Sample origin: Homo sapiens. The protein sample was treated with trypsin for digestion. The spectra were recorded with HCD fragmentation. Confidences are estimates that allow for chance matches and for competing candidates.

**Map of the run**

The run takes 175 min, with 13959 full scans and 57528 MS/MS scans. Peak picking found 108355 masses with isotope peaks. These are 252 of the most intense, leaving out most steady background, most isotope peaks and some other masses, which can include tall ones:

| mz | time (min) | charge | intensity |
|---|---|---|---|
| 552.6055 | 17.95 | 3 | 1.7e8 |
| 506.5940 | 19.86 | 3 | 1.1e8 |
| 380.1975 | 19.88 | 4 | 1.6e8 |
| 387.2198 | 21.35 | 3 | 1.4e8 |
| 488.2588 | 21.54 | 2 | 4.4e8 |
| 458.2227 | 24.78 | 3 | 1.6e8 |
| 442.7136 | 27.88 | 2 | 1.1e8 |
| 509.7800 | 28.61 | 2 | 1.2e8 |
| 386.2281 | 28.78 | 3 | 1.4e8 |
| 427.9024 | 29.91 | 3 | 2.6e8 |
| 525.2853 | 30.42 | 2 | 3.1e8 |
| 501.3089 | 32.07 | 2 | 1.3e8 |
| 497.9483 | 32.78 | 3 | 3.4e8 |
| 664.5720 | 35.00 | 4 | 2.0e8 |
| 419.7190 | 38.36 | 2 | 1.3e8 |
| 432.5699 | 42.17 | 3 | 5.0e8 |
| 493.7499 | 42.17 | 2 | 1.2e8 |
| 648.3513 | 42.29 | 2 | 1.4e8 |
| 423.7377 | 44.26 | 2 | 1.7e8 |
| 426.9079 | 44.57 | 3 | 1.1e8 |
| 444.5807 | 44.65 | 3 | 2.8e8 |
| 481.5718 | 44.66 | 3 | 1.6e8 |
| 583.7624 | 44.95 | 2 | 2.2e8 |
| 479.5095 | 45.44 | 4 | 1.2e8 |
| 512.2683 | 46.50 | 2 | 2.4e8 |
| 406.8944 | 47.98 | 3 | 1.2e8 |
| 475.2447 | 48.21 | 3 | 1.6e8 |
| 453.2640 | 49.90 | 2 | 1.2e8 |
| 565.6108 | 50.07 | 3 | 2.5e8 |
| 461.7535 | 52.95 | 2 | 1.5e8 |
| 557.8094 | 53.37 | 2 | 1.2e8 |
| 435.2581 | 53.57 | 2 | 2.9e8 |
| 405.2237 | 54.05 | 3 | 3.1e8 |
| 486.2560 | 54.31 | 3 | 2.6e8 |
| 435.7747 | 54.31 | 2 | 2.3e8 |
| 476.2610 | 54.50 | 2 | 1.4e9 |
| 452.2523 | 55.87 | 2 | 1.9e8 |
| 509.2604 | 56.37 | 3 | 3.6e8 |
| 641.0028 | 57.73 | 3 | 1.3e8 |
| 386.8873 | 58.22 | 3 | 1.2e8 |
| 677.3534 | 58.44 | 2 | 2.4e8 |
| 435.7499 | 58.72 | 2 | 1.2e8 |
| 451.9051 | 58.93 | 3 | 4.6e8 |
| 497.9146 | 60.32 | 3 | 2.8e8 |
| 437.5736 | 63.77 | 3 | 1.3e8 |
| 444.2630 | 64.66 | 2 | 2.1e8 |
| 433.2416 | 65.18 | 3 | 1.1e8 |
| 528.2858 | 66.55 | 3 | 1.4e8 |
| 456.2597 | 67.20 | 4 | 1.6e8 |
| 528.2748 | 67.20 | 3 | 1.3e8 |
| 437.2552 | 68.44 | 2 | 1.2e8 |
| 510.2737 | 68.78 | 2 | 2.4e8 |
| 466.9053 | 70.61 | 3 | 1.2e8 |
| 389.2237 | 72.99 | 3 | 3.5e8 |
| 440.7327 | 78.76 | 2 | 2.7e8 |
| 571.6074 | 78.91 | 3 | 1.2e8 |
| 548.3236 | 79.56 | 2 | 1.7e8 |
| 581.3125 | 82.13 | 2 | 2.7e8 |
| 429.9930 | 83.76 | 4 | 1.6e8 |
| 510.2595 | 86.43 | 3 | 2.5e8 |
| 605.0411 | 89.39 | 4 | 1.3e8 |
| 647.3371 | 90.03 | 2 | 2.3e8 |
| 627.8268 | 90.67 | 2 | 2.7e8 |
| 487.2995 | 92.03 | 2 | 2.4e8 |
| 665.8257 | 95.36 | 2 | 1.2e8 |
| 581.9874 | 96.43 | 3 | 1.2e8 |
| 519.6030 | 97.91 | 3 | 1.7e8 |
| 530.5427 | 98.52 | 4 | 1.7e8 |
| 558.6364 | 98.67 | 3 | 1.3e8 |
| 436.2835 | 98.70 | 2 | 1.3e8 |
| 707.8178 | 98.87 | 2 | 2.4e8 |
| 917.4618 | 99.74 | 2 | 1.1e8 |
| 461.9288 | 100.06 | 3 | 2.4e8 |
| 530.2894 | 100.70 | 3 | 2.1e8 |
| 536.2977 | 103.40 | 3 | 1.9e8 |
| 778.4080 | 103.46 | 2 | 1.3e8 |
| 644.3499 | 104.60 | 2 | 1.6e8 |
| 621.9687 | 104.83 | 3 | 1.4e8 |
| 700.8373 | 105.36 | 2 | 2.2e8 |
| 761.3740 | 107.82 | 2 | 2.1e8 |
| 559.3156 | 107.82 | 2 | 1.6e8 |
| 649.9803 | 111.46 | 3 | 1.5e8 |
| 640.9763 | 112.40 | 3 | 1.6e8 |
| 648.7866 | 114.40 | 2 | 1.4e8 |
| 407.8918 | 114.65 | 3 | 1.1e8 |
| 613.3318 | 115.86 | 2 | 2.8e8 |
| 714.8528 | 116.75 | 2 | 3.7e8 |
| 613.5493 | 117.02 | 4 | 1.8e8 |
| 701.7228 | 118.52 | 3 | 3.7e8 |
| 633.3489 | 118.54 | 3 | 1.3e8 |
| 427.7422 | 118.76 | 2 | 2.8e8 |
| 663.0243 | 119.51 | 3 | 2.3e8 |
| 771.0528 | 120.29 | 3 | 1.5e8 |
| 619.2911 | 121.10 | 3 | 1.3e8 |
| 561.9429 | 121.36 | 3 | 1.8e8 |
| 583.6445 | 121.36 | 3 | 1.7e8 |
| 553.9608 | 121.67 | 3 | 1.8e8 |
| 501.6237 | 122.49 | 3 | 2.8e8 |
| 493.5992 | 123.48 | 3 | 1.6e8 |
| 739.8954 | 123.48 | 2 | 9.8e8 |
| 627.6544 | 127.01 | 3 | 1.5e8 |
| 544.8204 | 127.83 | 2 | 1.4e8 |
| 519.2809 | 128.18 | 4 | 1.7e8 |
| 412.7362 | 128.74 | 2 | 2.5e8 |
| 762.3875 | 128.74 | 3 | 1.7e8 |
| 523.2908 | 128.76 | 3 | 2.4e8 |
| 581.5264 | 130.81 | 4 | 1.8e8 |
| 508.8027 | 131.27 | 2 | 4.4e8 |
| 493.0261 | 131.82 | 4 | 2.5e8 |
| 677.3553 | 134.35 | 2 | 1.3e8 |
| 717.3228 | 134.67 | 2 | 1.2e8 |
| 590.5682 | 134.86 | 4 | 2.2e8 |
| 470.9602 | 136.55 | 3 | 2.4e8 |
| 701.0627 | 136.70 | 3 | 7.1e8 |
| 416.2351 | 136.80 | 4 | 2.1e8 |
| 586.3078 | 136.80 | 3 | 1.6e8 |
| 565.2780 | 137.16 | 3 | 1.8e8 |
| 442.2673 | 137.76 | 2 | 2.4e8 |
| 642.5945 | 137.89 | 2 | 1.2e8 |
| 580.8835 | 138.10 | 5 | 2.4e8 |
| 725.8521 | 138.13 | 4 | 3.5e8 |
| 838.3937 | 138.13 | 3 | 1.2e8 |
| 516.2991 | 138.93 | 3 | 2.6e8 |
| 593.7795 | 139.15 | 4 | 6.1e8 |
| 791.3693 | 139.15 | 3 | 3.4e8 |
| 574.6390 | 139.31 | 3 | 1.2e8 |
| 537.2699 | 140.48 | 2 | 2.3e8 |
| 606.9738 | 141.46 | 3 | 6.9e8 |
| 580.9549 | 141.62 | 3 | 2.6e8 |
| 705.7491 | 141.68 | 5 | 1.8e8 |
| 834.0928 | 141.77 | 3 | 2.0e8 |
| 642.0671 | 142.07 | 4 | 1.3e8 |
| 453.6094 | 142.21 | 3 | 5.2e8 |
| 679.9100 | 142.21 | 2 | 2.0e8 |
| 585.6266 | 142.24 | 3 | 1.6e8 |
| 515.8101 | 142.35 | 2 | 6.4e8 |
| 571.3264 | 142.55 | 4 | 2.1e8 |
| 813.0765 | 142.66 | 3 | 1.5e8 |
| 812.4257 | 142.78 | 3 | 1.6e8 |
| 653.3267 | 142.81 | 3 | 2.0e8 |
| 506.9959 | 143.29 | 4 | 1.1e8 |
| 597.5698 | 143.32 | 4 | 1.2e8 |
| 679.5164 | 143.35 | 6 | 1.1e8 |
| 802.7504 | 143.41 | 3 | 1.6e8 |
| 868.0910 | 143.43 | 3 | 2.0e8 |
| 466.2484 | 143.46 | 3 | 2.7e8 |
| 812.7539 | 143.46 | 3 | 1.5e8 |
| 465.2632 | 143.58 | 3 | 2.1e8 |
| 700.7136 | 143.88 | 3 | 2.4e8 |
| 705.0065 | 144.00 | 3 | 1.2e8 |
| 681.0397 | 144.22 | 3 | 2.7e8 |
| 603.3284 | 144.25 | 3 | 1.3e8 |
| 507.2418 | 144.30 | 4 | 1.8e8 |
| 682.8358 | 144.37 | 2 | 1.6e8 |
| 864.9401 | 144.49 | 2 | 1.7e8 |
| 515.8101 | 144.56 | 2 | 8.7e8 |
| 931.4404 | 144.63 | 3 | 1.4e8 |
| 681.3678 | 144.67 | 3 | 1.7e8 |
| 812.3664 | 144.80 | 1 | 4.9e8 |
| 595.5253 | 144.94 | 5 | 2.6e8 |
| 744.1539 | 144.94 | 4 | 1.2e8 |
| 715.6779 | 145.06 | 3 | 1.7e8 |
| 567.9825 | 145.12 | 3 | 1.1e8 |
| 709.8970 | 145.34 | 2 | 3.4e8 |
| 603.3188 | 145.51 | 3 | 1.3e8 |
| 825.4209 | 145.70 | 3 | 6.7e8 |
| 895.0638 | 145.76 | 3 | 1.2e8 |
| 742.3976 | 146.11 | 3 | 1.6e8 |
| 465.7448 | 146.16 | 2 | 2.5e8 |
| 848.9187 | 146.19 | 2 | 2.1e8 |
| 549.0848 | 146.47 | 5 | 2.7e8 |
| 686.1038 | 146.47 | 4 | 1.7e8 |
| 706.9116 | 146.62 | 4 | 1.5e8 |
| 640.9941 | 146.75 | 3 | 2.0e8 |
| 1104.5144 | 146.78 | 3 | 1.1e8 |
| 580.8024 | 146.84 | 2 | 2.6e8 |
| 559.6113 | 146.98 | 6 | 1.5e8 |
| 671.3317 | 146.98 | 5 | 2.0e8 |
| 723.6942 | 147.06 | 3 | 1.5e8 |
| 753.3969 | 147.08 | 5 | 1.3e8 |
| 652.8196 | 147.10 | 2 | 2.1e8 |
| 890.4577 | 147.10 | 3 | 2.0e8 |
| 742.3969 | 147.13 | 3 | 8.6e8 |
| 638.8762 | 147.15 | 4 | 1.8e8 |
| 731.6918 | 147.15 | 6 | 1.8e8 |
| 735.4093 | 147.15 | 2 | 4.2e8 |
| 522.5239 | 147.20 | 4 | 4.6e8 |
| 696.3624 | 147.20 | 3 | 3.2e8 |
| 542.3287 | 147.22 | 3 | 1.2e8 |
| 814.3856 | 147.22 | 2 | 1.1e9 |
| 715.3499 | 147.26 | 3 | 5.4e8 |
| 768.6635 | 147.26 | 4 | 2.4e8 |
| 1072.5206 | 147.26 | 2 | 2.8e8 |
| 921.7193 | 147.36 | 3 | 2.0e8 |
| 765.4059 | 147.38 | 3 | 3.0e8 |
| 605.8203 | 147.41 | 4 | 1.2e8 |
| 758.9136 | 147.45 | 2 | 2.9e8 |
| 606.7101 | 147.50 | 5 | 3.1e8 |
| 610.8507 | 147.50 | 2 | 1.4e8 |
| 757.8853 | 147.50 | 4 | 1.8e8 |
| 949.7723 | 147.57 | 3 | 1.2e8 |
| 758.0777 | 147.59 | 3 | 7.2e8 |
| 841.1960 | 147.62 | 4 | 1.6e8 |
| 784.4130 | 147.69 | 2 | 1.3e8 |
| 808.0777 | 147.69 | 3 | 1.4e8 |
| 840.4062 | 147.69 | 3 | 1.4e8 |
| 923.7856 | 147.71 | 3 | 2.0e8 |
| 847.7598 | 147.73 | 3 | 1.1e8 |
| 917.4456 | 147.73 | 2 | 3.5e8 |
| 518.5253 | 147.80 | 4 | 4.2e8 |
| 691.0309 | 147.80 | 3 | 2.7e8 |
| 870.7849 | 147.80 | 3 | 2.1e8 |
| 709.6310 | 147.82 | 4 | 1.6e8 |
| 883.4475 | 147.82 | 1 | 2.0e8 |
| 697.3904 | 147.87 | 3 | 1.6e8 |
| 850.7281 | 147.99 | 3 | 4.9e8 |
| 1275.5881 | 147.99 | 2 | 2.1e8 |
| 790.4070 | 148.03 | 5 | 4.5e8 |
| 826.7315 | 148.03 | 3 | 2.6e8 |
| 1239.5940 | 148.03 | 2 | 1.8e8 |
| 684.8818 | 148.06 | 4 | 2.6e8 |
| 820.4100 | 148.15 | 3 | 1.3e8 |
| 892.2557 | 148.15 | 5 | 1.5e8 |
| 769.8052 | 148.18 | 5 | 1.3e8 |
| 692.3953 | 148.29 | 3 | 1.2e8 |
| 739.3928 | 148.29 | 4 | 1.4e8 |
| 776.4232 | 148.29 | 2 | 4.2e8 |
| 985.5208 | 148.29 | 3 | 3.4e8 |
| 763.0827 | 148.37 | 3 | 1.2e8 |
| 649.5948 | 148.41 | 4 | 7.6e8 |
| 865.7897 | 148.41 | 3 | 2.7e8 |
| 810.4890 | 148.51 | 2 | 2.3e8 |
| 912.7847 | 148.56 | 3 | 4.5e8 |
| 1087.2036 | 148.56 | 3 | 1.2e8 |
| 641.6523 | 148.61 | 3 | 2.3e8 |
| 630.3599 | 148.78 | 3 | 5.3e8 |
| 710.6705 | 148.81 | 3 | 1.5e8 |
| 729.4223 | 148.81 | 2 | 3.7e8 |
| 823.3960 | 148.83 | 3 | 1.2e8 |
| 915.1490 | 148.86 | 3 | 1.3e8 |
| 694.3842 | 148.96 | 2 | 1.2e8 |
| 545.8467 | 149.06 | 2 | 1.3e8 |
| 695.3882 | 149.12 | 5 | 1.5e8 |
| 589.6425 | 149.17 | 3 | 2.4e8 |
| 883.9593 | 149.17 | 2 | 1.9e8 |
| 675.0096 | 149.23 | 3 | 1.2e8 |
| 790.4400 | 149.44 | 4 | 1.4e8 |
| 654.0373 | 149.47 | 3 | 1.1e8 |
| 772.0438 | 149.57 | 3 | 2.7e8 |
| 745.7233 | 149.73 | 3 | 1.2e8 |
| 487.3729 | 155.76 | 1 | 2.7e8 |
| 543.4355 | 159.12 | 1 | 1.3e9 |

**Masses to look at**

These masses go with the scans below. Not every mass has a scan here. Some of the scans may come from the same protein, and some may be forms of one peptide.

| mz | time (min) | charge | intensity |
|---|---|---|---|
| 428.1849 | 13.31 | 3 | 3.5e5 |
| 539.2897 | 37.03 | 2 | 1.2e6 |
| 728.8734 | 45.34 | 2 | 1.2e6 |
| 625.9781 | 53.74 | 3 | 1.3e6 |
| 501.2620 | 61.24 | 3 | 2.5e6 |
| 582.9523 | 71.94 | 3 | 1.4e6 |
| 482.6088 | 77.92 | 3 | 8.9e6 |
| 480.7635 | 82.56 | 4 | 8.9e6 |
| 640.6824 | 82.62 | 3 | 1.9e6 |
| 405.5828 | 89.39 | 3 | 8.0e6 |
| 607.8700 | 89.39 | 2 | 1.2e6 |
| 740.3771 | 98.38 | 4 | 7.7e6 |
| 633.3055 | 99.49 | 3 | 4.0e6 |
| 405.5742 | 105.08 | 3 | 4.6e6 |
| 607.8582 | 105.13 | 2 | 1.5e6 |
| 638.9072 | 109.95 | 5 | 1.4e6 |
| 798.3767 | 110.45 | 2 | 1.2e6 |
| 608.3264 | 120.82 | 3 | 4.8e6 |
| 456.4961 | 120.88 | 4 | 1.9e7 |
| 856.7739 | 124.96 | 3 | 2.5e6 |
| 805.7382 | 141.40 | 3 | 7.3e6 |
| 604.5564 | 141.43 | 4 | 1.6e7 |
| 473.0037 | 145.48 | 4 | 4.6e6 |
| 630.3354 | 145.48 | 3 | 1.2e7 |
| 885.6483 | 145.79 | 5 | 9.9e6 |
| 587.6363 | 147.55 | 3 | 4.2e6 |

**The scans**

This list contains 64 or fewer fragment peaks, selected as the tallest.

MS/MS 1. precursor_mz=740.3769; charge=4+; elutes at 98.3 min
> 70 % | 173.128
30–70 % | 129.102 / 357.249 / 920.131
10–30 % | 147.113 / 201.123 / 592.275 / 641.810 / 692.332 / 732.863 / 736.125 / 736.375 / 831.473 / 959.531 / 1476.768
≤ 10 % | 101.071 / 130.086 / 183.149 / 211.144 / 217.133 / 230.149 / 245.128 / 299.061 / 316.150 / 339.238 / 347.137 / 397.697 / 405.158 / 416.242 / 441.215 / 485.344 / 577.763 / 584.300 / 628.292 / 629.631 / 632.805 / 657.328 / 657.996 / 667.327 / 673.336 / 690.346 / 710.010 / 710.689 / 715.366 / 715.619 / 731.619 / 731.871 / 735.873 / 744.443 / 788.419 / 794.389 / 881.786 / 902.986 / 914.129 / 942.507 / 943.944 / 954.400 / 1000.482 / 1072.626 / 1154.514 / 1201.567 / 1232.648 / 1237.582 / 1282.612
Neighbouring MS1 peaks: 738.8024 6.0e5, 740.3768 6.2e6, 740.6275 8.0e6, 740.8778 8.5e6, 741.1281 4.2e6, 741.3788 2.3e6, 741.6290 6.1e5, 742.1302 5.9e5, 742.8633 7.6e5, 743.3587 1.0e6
Fragment assignments:
147.11,y1
1232.65,y11
731.87,y13²⁺
201.12,b2
316.15,b3
129.10,y1-H2O
130.09,y1-NH3
173.13,a2
Proposed sequence: ISDEKRFVC(+57.02)M(+15.99)LVTEDNVFEAPTIVK via the M+2 peak [more likely than not]

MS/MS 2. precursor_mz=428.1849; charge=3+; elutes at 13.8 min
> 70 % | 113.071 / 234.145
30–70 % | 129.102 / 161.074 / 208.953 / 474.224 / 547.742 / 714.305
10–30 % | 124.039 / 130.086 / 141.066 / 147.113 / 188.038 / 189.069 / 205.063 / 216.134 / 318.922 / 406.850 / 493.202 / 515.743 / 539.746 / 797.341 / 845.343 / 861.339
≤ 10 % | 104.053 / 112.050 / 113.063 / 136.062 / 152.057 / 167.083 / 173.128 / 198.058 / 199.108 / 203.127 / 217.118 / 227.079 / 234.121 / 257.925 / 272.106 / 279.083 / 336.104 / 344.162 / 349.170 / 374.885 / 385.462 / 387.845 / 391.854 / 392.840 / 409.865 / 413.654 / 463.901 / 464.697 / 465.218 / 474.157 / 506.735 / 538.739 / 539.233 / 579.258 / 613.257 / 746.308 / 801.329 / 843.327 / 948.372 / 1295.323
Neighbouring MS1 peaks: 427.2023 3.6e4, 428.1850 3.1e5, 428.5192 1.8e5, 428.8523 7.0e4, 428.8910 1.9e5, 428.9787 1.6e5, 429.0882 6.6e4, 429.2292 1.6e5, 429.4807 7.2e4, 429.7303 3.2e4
Fragment assignments:
147.11,y1
234.15,y2
349.17,y3
579.26,y5
474.22,y8²⁺
539.75,y9²⁺
613.26,y10²⁺
205.06,b2
336.10,b3
129.10,y1-H2O
130.09,y1-NH3
216.13,y2-H2O
217.12,y2-NH3
465.22,y8-H2O²⁺
141.07,b2-CH4SO
272.11,b3-CH4SO
406.85,prec-CH4SO³⁺
714.31,internal-PRDETD
104.05,imm(M)
Proposed sequence: GM(+15.99)MPRDETDSK [about even]; or GMM(+15.99)PRDETDSK [less likely]
These differ only in where the modification sits.

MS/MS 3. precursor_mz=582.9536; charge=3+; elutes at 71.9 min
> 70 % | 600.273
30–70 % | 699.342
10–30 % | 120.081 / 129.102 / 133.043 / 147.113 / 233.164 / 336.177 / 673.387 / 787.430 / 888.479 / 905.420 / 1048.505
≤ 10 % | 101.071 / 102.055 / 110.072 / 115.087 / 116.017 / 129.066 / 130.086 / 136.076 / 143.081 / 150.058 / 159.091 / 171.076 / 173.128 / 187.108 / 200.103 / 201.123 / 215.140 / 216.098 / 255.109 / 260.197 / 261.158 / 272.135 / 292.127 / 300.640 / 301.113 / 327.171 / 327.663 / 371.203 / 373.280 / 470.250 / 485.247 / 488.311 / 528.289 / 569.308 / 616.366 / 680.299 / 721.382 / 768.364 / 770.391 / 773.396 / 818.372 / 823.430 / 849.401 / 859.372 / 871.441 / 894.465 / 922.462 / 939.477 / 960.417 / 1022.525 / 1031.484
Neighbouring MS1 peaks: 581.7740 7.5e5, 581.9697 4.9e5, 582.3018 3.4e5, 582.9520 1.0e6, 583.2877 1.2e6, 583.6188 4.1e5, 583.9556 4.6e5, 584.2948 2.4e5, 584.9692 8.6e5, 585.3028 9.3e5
Fragment assignments:
147.11,y1
260.20,y2
373.28,y3
488.31,y4
616.37,y5
673.39,y6
787.43,y7
888.48,y8
1048.51,y9
272.14,b2
371.20,b3
485.25,b4
600.27,b5
300.64,b5²⁺
699.34,b6
859.37,b7
960.42,b8
129.10,y1-H2O
130.09,y1-NH3
1031.48,y9-NH3
255.11,b2-NH3
292.13,b5-NH3²⁺
216.10,internal-TN
301.11,internal-GQD
101.07,imm(Q)
133.04,imm(C(cam))
Proposed sequence: DRVNDVC(+57.02)TNGQDLIK [almost certain]

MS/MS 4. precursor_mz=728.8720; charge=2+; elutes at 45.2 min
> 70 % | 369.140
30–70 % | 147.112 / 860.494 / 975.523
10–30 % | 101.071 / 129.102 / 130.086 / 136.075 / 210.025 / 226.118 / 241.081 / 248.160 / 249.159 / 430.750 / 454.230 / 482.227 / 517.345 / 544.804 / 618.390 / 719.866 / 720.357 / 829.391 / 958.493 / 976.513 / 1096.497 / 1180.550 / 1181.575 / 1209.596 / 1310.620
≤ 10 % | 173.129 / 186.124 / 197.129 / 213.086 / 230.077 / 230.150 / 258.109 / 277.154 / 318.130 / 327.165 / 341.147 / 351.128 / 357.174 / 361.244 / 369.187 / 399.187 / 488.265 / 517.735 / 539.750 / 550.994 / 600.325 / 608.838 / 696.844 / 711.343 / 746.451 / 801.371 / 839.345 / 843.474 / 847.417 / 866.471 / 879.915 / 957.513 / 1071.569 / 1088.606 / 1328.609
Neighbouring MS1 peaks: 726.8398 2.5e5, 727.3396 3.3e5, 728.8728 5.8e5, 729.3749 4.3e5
Fragment assignments:
147.11,y1
248.16,y2
361.24,y3
517.35,y4
618.39,y5
746.45,y6
860.49,y7
430.75,y7²⁺
975.52,y8
488.27,y8²⁺
1088.61,y9
544.80,y9²⁺
608.84,y10²⁺
241.08,b2
369.14,b3
482.23,b4
839.35,b7
1096.50,b9
1209.60,b10
1310.62,b11
129.10,y1-H2O
130.09,y1-NH3
230.15,y2-H2O
843.47,y7-NH3
957.51,y8-H2O
958.49,y8-NH3
1071.57,y9-NH3
600.33,y10-NH3²⁺
351.13,b3-H2O
539.75,b9-H2O²⁺
213.09,a2
341.15,a3
454.23,a4
719.87,prec-H2O²⁺
720.36,prec-NH3²⁺
230.08,internal-DN
258.11,internal-EQ
357.17,internal-QID
101.07,imm(Q)
Proposed sequence: (-17.03)-QEQIDNQTRITK [almost certain]

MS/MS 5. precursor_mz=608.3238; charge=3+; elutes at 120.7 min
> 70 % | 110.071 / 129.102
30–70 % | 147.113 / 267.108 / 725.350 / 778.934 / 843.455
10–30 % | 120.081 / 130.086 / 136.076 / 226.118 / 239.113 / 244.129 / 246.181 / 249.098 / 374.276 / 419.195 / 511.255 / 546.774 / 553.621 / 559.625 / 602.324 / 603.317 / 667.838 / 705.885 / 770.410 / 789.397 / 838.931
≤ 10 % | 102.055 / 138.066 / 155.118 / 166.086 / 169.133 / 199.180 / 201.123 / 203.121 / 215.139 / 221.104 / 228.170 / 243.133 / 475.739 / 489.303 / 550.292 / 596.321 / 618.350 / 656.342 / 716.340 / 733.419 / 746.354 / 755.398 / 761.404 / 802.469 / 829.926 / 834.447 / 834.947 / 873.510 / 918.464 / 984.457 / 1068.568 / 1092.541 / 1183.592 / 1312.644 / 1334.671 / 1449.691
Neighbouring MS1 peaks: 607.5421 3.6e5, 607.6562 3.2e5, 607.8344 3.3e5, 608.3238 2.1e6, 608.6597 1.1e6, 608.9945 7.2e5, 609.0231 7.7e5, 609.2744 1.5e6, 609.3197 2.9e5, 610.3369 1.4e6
Fragment assignments:
147.11,y1
246.18,y2
374.28,y3
489.30,y4
618.35,y5
802.47,y7
873.51,y8
778.93,y14²⁺
843.46,y15²⁺
267.11,b2
419.20,b7²⁺
475.74,b8²⁺
511.26,b9²⁺
1092.54,b10
546.77,b10²⁺
603.32,b11²⁺
1334.67,b12
667.84,b12²⁺
1449.69,b13
725.35,b13²⁺
789.40,b14²⁺
838.93,b15²⁺
129.10,y1-H2O
130.09,y1-NH3
228.17,y2-H2O
834.45,y15-H2O²⁺
834.95,y15-NH3²⁺
249.10,b2-H2O
716.34,b13-H2O²⁺
829.93,b15-H2O²⁺
239.11,a2
602.32,prec-H2O³⁺
215.14,internal-LE-CO
243.13,internal-LE
244.13,internal-DK
102.06,imm(E)
110.07,imm(H)
Proposed sequence: HEGLERDLAALEDKVK [almost certain]

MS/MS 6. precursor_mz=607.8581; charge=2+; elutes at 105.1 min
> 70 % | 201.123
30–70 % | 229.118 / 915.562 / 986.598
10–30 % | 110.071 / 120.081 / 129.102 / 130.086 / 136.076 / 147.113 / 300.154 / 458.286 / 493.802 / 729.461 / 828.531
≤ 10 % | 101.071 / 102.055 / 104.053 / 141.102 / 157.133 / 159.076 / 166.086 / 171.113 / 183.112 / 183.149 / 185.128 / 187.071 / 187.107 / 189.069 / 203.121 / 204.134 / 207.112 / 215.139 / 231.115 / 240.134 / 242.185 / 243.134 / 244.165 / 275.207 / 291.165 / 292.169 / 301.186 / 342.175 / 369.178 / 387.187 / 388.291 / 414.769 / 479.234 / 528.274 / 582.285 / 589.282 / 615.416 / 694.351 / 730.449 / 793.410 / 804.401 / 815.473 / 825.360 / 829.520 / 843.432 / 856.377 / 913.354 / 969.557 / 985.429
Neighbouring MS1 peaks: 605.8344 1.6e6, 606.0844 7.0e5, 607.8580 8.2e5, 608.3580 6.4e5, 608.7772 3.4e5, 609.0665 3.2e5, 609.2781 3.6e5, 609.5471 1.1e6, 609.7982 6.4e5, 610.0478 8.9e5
Fragment assignments:
147.11,y1
275.21,y2
388.29,y3
615.42,y5
729.46,y6
828.53,y7
414.77,y7²⁺
915.56,y8
458.29,y8²⁺
986.60,y9
493.80,y9²⁺
229.12,b2
300.15,b3
387.19,b4
129.10,y1-H2O
130.09,y1-NH3
369.18,b4-H2O
582.29,b6-H2O
201.12,a2
157.13,internal-LA-CO
159.08,internal-AS
185.13,internal-LA
187.11,internal-SV
242.19,internal-LK
342.18,internal-NNL
Proposed sequence: DLASVNNLLKK [almost certain]

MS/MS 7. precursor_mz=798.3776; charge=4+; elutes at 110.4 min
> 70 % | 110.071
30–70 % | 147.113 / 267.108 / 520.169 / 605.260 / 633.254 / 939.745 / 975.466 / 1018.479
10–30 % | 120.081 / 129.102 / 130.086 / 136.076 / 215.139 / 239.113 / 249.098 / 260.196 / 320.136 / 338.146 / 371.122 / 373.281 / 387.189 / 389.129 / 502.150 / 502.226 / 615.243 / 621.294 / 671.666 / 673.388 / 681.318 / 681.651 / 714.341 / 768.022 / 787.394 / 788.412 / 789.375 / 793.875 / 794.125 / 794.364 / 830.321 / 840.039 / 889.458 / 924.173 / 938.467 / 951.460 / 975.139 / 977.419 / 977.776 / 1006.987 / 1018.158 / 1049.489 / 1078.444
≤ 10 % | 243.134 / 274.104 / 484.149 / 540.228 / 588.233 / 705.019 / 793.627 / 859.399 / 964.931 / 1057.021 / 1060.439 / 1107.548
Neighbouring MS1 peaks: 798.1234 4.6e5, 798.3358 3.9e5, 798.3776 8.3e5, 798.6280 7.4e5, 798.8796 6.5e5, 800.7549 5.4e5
Fragment assignments:
147.11,y1
260.20,y2
373.28,y3
673.39,y6
788.41,y7
889.46,y8
1049.49,y9
938.47,y16²⁺
1006.99,y17²⁺
671.67,y17³⁺
787.39,y20³⁺
951.46,y24³⁺
975.14,y25³⁺
1018.16,y26³⁺
267.11,b2
338.15,b3
830.32,b7
1078.44,b9
681.32,b17³⁺
714.34,b18³⁺
939.75,b24³⁺
129.10,y1-H2O
130.09,y1-NH3
249.10,b2-H2O
320.14,b3-H2O
1060.44,b9-H2O
239.11,a2
793.63,prec-H2O⁴⁺
793.88,prec-NH3⁴⁺
274.10,internal-TN(+0.98)G
110.07,imm(H)
120.08,imm(F)
681.65,b17³⁺ iso1
794.13,prec-NH3⁴⁺ iso1
975.47,y25³⁺ iso1
Proposed sequence: HEAFETDFTVHKDRVNDVC(+57.02)TN(+0.98)GQDLIK via the M+1 peak [highly likely]

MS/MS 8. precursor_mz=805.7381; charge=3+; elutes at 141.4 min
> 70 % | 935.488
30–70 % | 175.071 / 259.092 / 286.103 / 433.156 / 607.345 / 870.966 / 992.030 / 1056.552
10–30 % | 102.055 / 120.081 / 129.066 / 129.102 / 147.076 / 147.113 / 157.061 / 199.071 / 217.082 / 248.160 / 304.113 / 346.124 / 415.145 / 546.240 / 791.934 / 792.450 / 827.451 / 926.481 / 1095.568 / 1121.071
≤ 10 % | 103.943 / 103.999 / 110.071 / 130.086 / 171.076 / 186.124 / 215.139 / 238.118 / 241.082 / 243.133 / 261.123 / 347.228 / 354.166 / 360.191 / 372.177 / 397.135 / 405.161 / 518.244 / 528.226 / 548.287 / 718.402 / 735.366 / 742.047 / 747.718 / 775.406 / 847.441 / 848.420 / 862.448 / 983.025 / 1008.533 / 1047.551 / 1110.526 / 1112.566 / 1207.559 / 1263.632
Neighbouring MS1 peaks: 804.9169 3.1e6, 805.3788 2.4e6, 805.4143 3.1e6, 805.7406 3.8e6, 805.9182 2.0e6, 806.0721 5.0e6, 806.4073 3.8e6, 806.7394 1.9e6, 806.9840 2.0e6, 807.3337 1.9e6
Fragment assignments:
147.11,y1
248.16,y2
347.23,y3
607.35,y5
1008.53,y9
1095.57,y10
548.29,y10²⁺
718.40,y13²⁺
791.93,y14²⁺
827.45,y15²⁺
870.97,y16²⁺
935.49,y17²⁺
992.03,y18²⁺
1056.55,y19²⁺
1121.07,y20²⁺
747.72,y20³⁺
175.07,b2
304.11,b3
433.16,b4
546.24,b5
1207.56,b11
129.10,y1-H2O
130.09,y1-NH3
862.45,y16-NH3²⁺
926.48,y17-H2O²⁺
983.03,y18-H2O²⁺
1047.55,y19-H2O²⁺
1112.57,y20-NH3²⁺
157.06,b2-H2O
286.10,b3-H2O
415.15,b4-H2O
528.23,b5-H2O
147.08,a2
405.16,a4
518.24,a5
186.12,internal-GK
199.07,internal-SE-H2O
215.14,internal-EI-CO
217.08,internal-SE
241.08,internal-EE-H2O
243.13,internal-EI
259.09,internal-EE
261.12,internal-PY
346.12,internal-SEE
354.17,internal-EEI-H2O
360.19,internal-PYV
372.18,internal-EEI
102.06,imm(E)
120.08,imm(F)
Proposed sequence: SSEEIESAFRALSSEGKPYVTK [almost certain]

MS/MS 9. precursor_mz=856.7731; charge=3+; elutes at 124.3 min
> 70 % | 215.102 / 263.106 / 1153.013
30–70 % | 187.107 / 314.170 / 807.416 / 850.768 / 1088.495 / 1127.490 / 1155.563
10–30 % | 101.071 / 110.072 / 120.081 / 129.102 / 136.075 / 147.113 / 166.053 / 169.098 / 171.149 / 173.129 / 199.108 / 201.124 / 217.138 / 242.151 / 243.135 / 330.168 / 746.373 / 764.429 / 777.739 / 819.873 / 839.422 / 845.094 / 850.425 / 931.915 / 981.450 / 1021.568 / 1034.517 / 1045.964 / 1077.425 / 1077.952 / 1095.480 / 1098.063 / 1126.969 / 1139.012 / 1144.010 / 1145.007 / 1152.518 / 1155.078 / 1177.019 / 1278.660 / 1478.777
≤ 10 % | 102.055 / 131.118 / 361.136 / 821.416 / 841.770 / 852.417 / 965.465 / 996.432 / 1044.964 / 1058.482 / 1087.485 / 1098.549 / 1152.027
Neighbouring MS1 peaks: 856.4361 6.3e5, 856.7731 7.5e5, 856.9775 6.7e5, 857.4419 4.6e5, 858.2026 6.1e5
Fragment assignments: no assignments
Proposed sequence: none found

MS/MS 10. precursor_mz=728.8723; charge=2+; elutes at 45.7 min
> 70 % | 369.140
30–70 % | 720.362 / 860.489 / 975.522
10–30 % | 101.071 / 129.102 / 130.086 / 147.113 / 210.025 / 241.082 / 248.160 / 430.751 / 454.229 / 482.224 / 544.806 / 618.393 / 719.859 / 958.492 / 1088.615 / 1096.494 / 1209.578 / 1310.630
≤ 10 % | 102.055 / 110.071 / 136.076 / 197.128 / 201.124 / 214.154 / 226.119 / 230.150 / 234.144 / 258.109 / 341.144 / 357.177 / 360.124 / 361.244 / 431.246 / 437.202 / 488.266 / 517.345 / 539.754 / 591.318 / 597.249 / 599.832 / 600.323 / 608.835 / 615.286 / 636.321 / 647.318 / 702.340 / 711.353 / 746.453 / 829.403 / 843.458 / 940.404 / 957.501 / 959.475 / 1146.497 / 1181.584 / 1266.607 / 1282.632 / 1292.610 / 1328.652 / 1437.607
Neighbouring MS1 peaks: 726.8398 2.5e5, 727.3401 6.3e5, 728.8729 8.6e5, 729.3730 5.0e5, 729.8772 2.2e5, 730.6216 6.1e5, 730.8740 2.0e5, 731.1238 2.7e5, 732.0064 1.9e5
The same precursor as scan 4. Shared peaks include that scan's y6, y7, y7²⁺, y8, y8²⁺, y9, y9²⁺ and y10²⁺.
Fragment assignments:
147.11,y1
248.16,y2
361.24,y3
517.35,y4
618.39,y5
746.45,y6
860.49,y7
430.75,y7²⁺
975.52,y8
488.27,y8²⁺
1088.62,y9
544.81,y9²⁺
608.84,y10²⁺
241.08,b2
369.14,b3
482.22,b4
597.25,b5
940.40,b8
1096.49,b9
1209.58,b10
1310.63,b11
129.10,y1-H2O
130.09,y1-NH3
230.15,y2-H2O
957.50,y8-H2O
958.49,y8-NH3
599.83,y10-H2O²⁺
600.32,y10-NH3²⁺
539.75,b9-H2O²⁺
341.14,a3
454.23,a4
1181.58,a10
1282.63,a11
720.36,prec-NH3²⁺
258.11,internal-EQ
357.18,internal-QID
101.07,imm(Q)
102.06,imm(E)
Proposed sequence: (-17.03)-QEQIDNQTRITK [almost certain]

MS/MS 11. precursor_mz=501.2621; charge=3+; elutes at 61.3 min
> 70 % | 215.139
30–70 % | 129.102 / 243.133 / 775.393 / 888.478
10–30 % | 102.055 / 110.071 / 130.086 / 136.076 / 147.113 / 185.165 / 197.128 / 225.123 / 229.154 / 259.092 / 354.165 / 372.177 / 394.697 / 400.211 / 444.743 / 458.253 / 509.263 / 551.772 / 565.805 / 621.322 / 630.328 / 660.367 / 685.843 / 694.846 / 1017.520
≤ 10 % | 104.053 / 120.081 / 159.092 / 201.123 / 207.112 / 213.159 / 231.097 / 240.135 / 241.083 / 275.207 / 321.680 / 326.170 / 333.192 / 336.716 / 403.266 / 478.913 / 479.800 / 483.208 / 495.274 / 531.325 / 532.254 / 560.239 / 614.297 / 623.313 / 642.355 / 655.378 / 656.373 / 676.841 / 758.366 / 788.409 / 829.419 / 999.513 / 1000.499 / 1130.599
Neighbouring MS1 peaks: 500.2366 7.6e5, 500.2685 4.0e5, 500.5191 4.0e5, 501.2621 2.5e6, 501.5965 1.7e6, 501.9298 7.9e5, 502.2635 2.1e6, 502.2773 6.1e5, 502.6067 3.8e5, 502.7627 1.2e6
Fragment assignments:
147.11,y1
275.21,y2
403.27,y3
531.33,y4
660.37,y5
775.39,y6
888.48,y7
444.74,y7²⁺
1017.52,y8
509.26,y8²⁺
1130.60,y9
565.81,y9²⁺
630.33,y10²⁺
694.85,y11²⁺
243.13,b2
372.18,b3
614.30,b5
129.10,y1-H2O
130.09,y1-NH3
642.36,y5-H2O
321.68,y5-H2O²⁺
758.37,y6-NH3
999.51,y8-H2O
1000.50,y8-NH3
621.32,y10-H2O²⁺
685.84,y11-H2O²⁺
225.12,b2-H2O
354.17,b3-H2O
215.14,a2
231.10,internal-EE-CO
241.08,internal-EE-H2O
259.09,internal-EE
102.06,imm(E)
Proposed sequence: LEELELDEQQKK [almost certain]

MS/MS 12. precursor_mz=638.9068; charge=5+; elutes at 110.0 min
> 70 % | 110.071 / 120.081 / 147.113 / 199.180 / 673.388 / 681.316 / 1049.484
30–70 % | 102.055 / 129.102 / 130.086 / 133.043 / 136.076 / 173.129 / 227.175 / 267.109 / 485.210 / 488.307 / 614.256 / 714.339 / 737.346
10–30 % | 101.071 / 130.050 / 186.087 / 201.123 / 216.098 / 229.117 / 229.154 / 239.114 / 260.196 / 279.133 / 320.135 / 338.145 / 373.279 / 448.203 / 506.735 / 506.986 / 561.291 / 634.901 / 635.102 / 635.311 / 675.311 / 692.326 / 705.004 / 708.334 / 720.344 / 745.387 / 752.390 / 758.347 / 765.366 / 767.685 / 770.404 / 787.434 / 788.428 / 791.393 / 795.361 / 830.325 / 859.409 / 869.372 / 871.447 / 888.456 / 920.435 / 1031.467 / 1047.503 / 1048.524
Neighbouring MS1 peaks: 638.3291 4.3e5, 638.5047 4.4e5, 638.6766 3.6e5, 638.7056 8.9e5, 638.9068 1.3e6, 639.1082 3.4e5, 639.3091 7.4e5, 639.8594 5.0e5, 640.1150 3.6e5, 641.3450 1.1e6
Fragment assignments:
147.11,y1
260.20,y2
373.28,y3
488.31,y4
673.39,y6
787.43,y7
267.11,b2
338.15,b3
485.21,b4
614.26,b5
830.33,b7
681.32,b17³⁺
714.34,b18³⁺
767.69,b19³⁺
129.10,y1-H2O
130.09,y1-NH3
770.40,y7-NH3
871.45,y8-NH3
320.14,b3-H2O
239.11,a2
634.90,prec-H2O⁵⁺
635.10,prec-NH3⁵⁺
173.13,internal-TV-CO
186.09,internal-GQ
199.18,internal-LI-CO
201.12,internal-TV
216.10,internal-TN
227.18,internal-LI
229.12,internal-DL
101.07,imm(Q)
102.06,imm(E)
110.07,imm(H)
120.08,imm(F)
133.04,imm(C(cam))
Proposed sequence: HEAFETDFTVHKDRVNDVC(+57.02)TNGQDLIK via the M+2 peak [more likely than not]; or HEAFETDFTVHKDRVNDVC(+57.02)TN(+0.98)GQDLIK via the M+1 peak [less likely]
A deamidated peptide is hard to tell from a heavier isotope of the unmodified one.

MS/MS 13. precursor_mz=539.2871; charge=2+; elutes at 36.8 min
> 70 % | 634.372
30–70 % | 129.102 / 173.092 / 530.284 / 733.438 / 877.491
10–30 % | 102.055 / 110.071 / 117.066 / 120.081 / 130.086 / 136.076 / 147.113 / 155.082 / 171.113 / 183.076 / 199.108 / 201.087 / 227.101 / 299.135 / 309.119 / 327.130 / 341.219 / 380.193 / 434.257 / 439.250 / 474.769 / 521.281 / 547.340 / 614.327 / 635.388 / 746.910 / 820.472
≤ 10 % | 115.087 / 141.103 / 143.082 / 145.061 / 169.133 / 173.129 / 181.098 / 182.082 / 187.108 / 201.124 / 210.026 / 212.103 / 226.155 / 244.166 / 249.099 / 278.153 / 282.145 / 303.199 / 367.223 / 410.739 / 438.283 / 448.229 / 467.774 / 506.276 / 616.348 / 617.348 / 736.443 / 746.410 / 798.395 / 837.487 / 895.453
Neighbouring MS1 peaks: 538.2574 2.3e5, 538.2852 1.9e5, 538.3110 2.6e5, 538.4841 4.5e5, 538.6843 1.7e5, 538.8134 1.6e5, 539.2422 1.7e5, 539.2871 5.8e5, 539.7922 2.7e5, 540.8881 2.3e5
Fragment assignments:
147.11,y1
278.15,y2
434.26,y3
547.34,y4
634.37,y5
733.44,y6
367.22,y6²⁺
820.47,y7
410.74,y7²⁺
877.49,y8
439.25,y8²⁺
474.77,y9²⁺
201.09,b2
129.10,y1-H2O
130.09,y1-NH3
617.35,y5-NH3
183.08,b2-H2O
327.13,b4-H2O
102.06,a1
173.09,a2
530.28,prec-H2O²⁺
117.07,internal-GS-CO
145.06,internal-GS
173.13,internal-SL-CO
187.11,internal-SV
201.12,internal-SL
Proposed sequence: EAGSVSLRMK [almost certain]

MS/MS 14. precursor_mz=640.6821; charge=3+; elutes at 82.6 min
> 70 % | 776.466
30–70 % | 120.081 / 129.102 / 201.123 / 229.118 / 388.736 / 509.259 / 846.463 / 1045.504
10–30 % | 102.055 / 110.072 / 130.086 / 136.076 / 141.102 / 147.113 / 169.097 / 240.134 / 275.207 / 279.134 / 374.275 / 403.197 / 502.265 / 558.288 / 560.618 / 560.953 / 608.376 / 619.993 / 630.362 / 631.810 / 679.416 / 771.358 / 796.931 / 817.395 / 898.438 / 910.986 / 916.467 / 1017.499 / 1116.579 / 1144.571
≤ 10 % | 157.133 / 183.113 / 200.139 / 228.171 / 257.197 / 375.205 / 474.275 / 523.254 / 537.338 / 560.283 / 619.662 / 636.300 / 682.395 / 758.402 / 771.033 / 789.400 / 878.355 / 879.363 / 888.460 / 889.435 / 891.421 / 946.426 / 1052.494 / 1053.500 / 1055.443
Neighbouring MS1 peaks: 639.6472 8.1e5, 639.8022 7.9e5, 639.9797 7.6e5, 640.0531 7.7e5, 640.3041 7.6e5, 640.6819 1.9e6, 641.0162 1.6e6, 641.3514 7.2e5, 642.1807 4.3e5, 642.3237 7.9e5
Fragment assignments:
147.11,y1
275.21,y2
374.28,y3
537.34,y4
608.38,y5
679.42,y6
776.47,y7
388.74,y7²⁺
682.40,y12²⁺
796.93,y14²⁺
846.46,y15²⁺
910.99,y16²⁺
229.12,b2
898.44,b8
1045.50,b9
523.25,b9²⁺
1144.57,b10
129.10,y1-H2O
130.09,y1-NH3
257.20,y2-H2O
201.12,a2
1116.58,a10
141.10,internal-PA-CO
169.10,internal-PA
228.17,internal-VK
240.13,internal-PAA
403.20,internal-PAAY
502.27,internal-PAAYV
630.36,internal-PAAYVK
102.06,imm(E)
120.08,imm(F)
136.08,imm(Y)
Proposed sequence: VEVNDRQGFVPAAYVKK [almost certain]

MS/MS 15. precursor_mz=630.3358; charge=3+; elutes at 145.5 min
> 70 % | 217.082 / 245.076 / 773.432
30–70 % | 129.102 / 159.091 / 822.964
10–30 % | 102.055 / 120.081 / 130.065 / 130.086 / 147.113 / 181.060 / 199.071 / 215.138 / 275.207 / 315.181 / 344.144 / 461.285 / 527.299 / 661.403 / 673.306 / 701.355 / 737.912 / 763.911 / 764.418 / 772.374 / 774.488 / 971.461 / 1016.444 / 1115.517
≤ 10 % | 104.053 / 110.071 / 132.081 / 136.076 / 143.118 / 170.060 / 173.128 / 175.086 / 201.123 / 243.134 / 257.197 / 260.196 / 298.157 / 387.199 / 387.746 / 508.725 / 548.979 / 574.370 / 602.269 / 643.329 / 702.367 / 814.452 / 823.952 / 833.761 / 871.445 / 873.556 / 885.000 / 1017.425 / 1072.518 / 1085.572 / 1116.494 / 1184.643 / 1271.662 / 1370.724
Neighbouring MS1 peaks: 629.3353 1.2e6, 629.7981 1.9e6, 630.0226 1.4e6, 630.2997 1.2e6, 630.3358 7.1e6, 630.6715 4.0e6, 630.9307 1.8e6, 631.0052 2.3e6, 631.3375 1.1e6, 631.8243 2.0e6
Fragment assignments:
147.11,y1
275.21,y2
461.29,y3
574.37,y4
661.40,y5
774.49,y6
387.75,y6²⁺
873.56,y7
737.91,y12²⁺
773.43,y13²⁺
822.96,y14²⁺
548.98,y14³⁺
245.08,b2
344.14,b3
1016.44,b9
508.73,b9²⁺
1115.52,b10
129.10,y1-H2O
130.09,y1-NH3
257.20,y2-H2O
764.42,y13-H2O²⁺
814.45,y14-NH3²⁺
217.08,a2
173.13,internal-IS-CO
201.12,internal-IS
315.18,internal-WK
387.20,internal-SLW
102.06,imm(E)
104.05,imm(M)
159.09,imm(W)
Proposed sequence: DEVAARMNEVISLWKK [almost certain]

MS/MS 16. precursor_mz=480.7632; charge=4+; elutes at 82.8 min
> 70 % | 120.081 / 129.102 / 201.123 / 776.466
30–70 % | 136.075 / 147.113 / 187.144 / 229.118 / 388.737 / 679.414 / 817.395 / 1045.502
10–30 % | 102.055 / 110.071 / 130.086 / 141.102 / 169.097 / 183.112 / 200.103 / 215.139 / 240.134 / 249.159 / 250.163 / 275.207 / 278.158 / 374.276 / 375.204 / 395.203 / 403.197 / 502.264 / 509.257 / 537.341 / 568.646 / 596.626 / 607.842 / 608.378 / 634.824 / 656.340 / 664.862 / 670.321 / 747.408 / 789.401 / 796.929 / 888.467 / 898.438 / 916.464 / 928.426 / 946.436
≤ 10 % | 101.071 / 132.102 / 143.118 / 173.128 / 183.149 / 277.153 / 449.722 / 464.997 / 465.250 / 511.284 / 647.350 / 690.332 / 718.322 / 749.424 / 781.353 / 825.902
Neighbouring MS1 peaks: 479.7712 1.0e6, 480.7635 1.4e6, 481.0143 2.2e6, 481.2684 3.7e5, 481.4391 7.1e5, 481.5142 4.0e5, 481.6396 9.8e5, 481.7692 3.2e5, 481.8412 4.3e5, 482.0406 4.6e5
Same neutral mass as scan 14, in a different charge state and at about the same time. Recurring here: scan 14's y2, y3, y4, y5, y6, y7, y7²⁺ and y14²⁺.
Fragment assignments:
147.11,y1
275.21,y2
374.28,y3
537.34,y4
608.38,y5
679.41,y6
776.47,y7
388.74,y7²⁺
796.93,y14²⁺
229.12,b2
898.44,b8
449.72,b8²⁺
1045.50,b9
129.10,y1-H2O
130.09,y1-NH3
201.12,a2
141.10,internal-PA-CO
169.10,internal-PA
240.13,internal-PAA
403.20,internal-PAAY
502.26,internal-PAAYV
101.07,imm(Q)
102.06,imm(E)
120.08,imm(F)
136.08,imm(Y)
Proposed sequence: VEVNDRQGFVPAAYVKK [almost certain]

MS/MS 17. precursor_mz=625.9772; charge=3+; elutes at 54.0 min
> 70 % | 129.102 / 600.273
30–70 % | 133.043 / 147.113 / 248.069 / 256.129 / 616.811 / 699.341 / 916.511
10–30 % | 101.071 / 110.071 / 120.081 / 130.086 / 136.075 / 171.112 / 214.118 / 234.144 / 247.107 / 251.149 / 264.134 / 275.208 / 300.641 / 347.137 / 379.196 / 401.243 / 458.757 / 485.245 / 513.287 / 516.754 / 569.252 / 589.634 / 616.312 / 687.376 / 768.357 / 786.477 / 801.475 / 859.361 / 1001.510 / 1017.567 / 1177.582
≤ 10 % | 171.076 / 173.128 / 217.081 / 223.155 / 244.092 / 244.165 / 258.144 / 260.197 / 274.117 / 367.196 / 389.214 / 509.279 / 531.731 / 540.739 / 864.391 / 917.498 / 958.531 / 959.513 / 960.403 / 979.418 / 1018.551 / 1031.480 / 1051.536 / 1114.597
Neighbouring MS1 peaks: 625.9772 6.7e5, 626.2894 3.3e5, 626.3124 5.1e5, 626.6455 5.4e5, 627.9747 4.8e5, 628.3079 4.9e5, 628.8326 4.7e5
Against scan 3, the neutral mass is about 129.07 Da heavier. Recurring here: that scan's b4, b5, b5²⁺, b6, b7, b8 and y1. Shifted by that mass: scan 3's y7 to 916.51 (y8 here), y8 to 1017.57 (y9 here), y9 to 1177.58 (y10 here).
Fragment assignments:
147.11,y1
275.21,y2
801.48,y7
401.24,y7²⁺
916.51,y8
458.76,y8²⁺
1017.57,y9
509.28,y9²⁺
1177.58,y10
485.25,b4
600.27,b5
300.64,b5²⁺
699.34,b6
859.36,b7
960.40,b8
129.10,y1-H2O
130.09,y1-NH3
101.07,imm(Q)
133.04,imm(C(cam))
Proposed sequence: DRVNDVC(+57.02)TN(+0.98)GQDLIKK [almost certain]

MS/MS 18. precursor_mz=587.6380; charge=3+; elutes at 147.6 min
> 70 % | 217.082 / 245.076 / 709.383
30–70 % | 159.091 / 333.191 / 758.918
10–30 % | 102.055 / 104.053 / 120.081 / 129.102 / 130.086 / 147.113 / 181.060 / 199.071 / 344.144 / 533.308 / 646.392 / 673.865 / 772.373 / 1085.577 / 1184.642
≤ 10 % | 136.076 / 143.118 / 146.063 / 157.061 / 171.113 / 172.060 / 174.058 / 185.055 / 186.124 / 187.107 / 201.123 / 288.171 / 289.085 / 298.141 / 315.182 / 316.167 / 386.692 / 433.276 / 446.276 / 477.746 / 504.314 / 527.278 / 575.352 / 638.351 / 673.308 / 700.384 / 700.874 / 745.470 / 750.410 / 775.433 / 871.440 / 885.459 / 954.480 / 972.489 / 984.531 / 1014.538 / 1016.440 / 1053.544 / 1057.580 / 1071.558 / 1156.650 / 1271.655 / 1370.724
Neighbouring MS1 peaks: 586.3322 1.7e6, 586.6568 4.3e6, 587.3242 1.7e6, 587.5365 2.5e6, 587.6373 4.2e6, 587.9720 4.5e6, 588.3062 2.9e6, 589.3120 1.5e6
Compared with scan 15, the neutral mass is about 128.09 Da lighter. Shared peaks include that scan's b2, b3, b9 and y1. Moved by the same mass, divided by the ion's charge: scan 15's y3 to 333.19 (y2 here), y4 to 446.28 (y3 here), y5 to 533.31 (y4 here), y6 to 646.39 (y5 here), y12²⁺ to 673.87 (y11²⁺ here).
Fragment assignments:
147.11,y1
333.19,y2
446.28,y3
533.31,y4
646.39,y5
638.35,y10²⁺
673.87,y11²⁺
709.38,y12²⁺
758.92,y13²⁺
245.08,b2
344.14,b3
1016.44,b9
129.10,y1-H2O
130.09,y1-NH3
315.18,y2-H2O
316.17,y2-NH3
700.38,y12-H2O²⁺
700.87,y12-NH3²⁺
750.41,y13-NH3²⁺
217.08,a2
143.12,internal-VA-CO
171.11,internal-VA
201.12,internal-IS
102.06,imm(E)
104.05,imm(M)
159.09,imm(W)
Proposed sequence: DEVAARMNEVISLWK [almost certain]

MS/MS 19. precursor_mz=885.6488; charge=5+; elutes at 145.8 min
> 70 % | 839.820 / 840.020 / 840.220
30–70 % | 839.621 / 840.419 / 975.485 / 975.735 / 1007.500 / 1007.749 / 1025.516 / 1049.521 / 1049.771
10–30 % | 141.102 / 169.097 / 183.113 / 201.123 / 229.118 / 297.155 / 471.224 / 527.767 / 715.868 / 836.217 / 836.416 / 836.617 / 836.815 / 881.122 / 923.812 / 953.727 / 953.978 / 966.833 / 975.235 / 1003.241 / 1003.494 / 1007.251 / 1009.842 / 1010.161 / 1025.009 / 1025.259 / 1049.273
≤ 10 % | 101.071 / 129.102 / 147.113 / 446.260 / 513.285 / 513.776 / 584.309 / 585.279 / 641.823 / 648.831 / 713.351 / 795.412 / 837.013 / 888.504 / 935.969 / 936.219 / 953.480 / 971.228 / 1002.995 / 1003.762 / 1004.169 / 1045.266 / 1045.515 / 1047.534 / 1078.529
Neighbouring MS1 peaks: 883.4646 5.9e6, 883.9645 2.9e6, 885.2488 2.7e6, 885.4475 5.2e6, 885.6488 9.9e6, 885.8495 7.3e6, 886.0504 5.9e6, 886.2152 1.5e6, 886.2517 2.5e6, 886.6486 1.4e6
Fragment assignments:
147.11,y1
446.26,y4
888.50,y8
513.29,y9²⁺
715.87,y12²⁺
795.41,y20³⁺
881.12,y23³⁺
923.81,y24³⁺
966.83,y25³⁺
1009.84,y26³⁺
1047.53,y27³⁺
229.12,b2
585.28,b11²⁺
641.82,b12²⁺
129.10,y1-H2O
201.12,a2
101.07,imm(Q)
Proposed sequence: LDPAQSASRENLLEEQGSIALRQEQIDNQYHSLLELGEK via the M+2 peak [highly likely]

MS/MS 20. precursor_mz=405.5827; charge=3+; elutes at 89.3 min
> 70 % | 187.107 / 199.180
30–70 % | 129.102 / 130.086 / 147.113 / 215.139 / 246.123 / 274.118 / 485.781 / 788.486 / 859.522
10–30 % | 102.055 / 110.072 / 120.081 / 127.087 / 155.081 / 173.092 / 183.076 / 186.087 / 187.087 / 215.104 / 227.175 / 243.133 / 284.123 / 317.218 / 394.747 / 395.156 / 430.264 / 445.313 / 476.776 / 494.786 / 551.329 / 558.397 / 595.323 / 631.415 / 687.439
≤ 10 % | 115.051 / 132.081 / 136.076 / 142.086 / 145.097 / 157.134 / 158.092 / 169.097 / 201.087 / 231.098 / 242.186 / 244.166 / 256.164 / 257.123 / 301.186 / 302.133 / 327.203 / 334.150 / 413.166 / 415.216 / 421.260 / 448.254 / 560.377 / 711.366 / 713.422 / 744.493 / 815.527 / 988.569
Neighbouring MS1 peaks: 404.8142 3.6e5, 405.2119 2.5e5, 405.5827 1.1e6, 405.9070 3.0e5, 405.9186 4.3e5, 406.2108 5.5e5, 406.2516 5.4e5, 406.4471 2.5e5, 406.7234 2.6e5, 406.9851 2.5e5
Fragment assignments:
147.11,y1
317.22,y3
445.31,y4
558.40,y5
687.44,y6
788.49,y7
394.75,y7²⁺
859.52,y8
430.26,y8²⁺
988.57,y9
494.79,y9²⁺
551.33,y10²⁺
227.18,b2
129.10,y1-H2O
130.09,y1-NH3
242.19,y2-H2O
421.26,y8-H2O²⁺
485.78,y9-H2O²⁺
199.18,a2
145.10,internal-AT-CO
155.08,internal-AT-H2O
173.09,internal-AT
183.08,internal-EA-H2O
201.09,internal-EA
215.14,internal-LE-CO
231.10,internal-TE
243.13,internal-LE
284.12,internal-EAT-H2O
302.13,internal-EAT
415.22,internal-LEAT
102.06,imm(E)
Proposed sequence: LLEATELKGIK [almost certain]

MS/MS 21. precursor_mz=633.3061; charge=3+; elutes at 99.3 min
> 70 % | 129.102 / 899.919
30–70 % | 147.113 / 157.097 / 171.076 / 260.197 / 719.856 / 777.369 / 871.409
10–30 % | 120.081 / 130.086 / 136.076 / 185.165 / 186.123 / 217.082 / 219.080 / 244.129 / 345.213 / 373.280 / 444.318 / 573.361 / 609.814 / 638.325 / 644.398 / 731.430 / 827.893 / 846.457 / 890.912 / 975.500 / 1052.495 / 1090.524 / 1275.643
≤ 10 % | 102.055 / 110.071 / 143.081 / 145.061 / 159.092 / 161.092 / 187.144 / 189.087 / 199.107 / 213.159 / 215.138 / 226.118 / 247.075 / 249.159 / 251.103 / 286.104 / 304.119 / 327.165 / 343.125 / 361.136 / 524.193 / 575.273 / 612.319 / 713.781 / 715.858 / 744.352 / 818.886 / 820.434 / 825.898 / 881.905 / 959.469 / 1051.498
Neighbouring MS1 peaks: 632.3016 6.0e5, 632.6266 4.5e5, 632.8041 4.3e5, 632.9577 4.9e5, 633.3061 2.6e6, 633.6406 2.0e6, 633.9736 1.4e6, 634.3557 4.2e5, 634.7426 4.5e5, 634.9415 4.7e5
Fragment assignments:
147.11,y1
260.20,y2
373.28,y3
187.14,y3²⁺
444.32,y4
573.36,y5
644.40,y6
731.43,y7
846.46,y8
975.50,y9
1090.52,y10
609.81,y11²⁺
1275.64,y12
638.33,y12²⁺
719.86,y13²⁺
777.37,y14²⁺
827.89,y15²⁺
871.41,y16²⁺
899.92,y17²⁺
157.10,b2
244.13,b3
130.09,y1-NH3
818.89,y15-H2O²⁺
890.91,y17-H2O²⁺
226.12,b3-H2O
327.17,b4-H2O
129.10,a2
145.06,internal-GS
161.09,internal-ST-CO
171.08,internal-ST-H2O
186.12,internal-GK
189.09,internal-ST
217.08,internal-TD
361.14,internal-GSTD
102.06,imm(E)
136.08,imm(Y)
Proposed sequence: VGSTDYGKDEDSAEALLK [almost certain]

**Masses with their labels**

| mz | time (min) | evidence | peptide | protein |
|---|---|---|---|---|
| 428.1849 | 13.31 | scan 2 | GM(+15.99)MPRDETDSK (site uncertain) | SPTAN1 |
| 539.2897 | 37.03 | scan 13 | EAGSVSLRMK | SPTAN1 |
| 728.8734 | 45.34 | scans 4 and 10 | (-17.03)-QEQIDNQTRITK | SPTAN1 |
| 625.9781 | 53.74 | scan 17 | DRVNDVC(+57.02)TN(+0.98)GQDLIKK | SPTAN1 |
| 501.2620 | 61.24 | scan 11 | LEELELDEQQKK | MAP2K2 |
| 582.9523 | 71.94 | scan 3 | DRVNDVC(+57.02)TNGQDLIK | SPTAN1 |
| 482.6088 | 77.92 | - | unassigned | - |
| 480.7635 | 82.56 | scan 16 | VEVNDRQGFVPAAYVKK | SPTAN1 |
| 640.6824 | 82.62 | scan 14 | VEVNDRQGFVPAAYVKK | SPTAN1 |
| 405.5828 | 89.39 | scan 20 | LLEATELKGIK | SPTAN1 |
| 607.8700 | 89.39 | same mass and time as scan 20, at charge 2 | LLEATELKGIK | SPTAN1 |
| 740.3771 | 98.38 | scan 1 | ISDEKRFVC(+57.02)M(+15.99)LVTEDNVFEAPTIVK via the M+2 peak (uncertain) | ALCAM, if the peptide is right |
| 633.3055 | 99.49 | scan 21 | VGSTDYGKDEDSAEALLK | SPTAN1 |
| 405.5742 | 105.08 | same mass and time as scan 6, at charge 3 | DLASVNNLLKK | SPTAN1 |
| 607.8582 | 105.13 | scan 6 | DLASVNNLLKK | SPTAN1 |
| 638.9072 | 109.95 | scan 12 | HEAFETDFTVHKDRVNDVC(+57.02)TNGQDLIK via the M+2 peak (uncertain) | SPTAN1 |
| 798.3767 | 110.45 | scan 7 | HEAFETDFTVHKDRVNDVC(+57.02)TN(+0.98)GQDLIK via the M+1 peak | SPTAN1 |
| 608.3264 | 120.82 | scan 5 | HEGLERDLAALEDKVK | SPTAN1 |
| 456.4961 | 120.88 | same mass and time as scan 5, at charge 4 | HEGLERDLAALEDKVK | SPTAN1 |
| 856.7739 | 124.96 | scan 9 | unassigned | - |
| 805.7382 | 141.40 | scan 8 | SSEEIESAFRALSSEGKPYVTK | SPTAN1 |
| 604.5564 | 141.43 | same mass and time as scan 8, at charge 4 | SSEEIESAFRALSSEGKPYVTK | SPTAN1 |
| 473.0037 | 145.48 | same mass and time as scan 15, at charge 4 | DEVAARMNEVISLWKK | SPTAN1 |
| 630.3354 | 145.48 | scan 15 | DEVAARMNEVISLWKK | SPTAN1 |
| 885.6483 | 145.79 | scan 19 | LDPAQSASRENLLEEQGSIALRQEQIDNQYHSLLELGEK via the M+2 peak | a variant or close relative of SPTAN1 |
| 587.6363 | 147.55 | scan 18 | DEVAARMNEVISLWK | SPTAN1 |

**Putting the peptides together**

- Scans 2, 3, 4, 5, 6, 7, 8, 10, 12, 13, 14, 15, 16, 17, 18, 19, 20 and 21: 15 peptides of Spectrin alpha chain, non-erythrocytic 1 (SPTAN1, Q13813) or of its close relatives.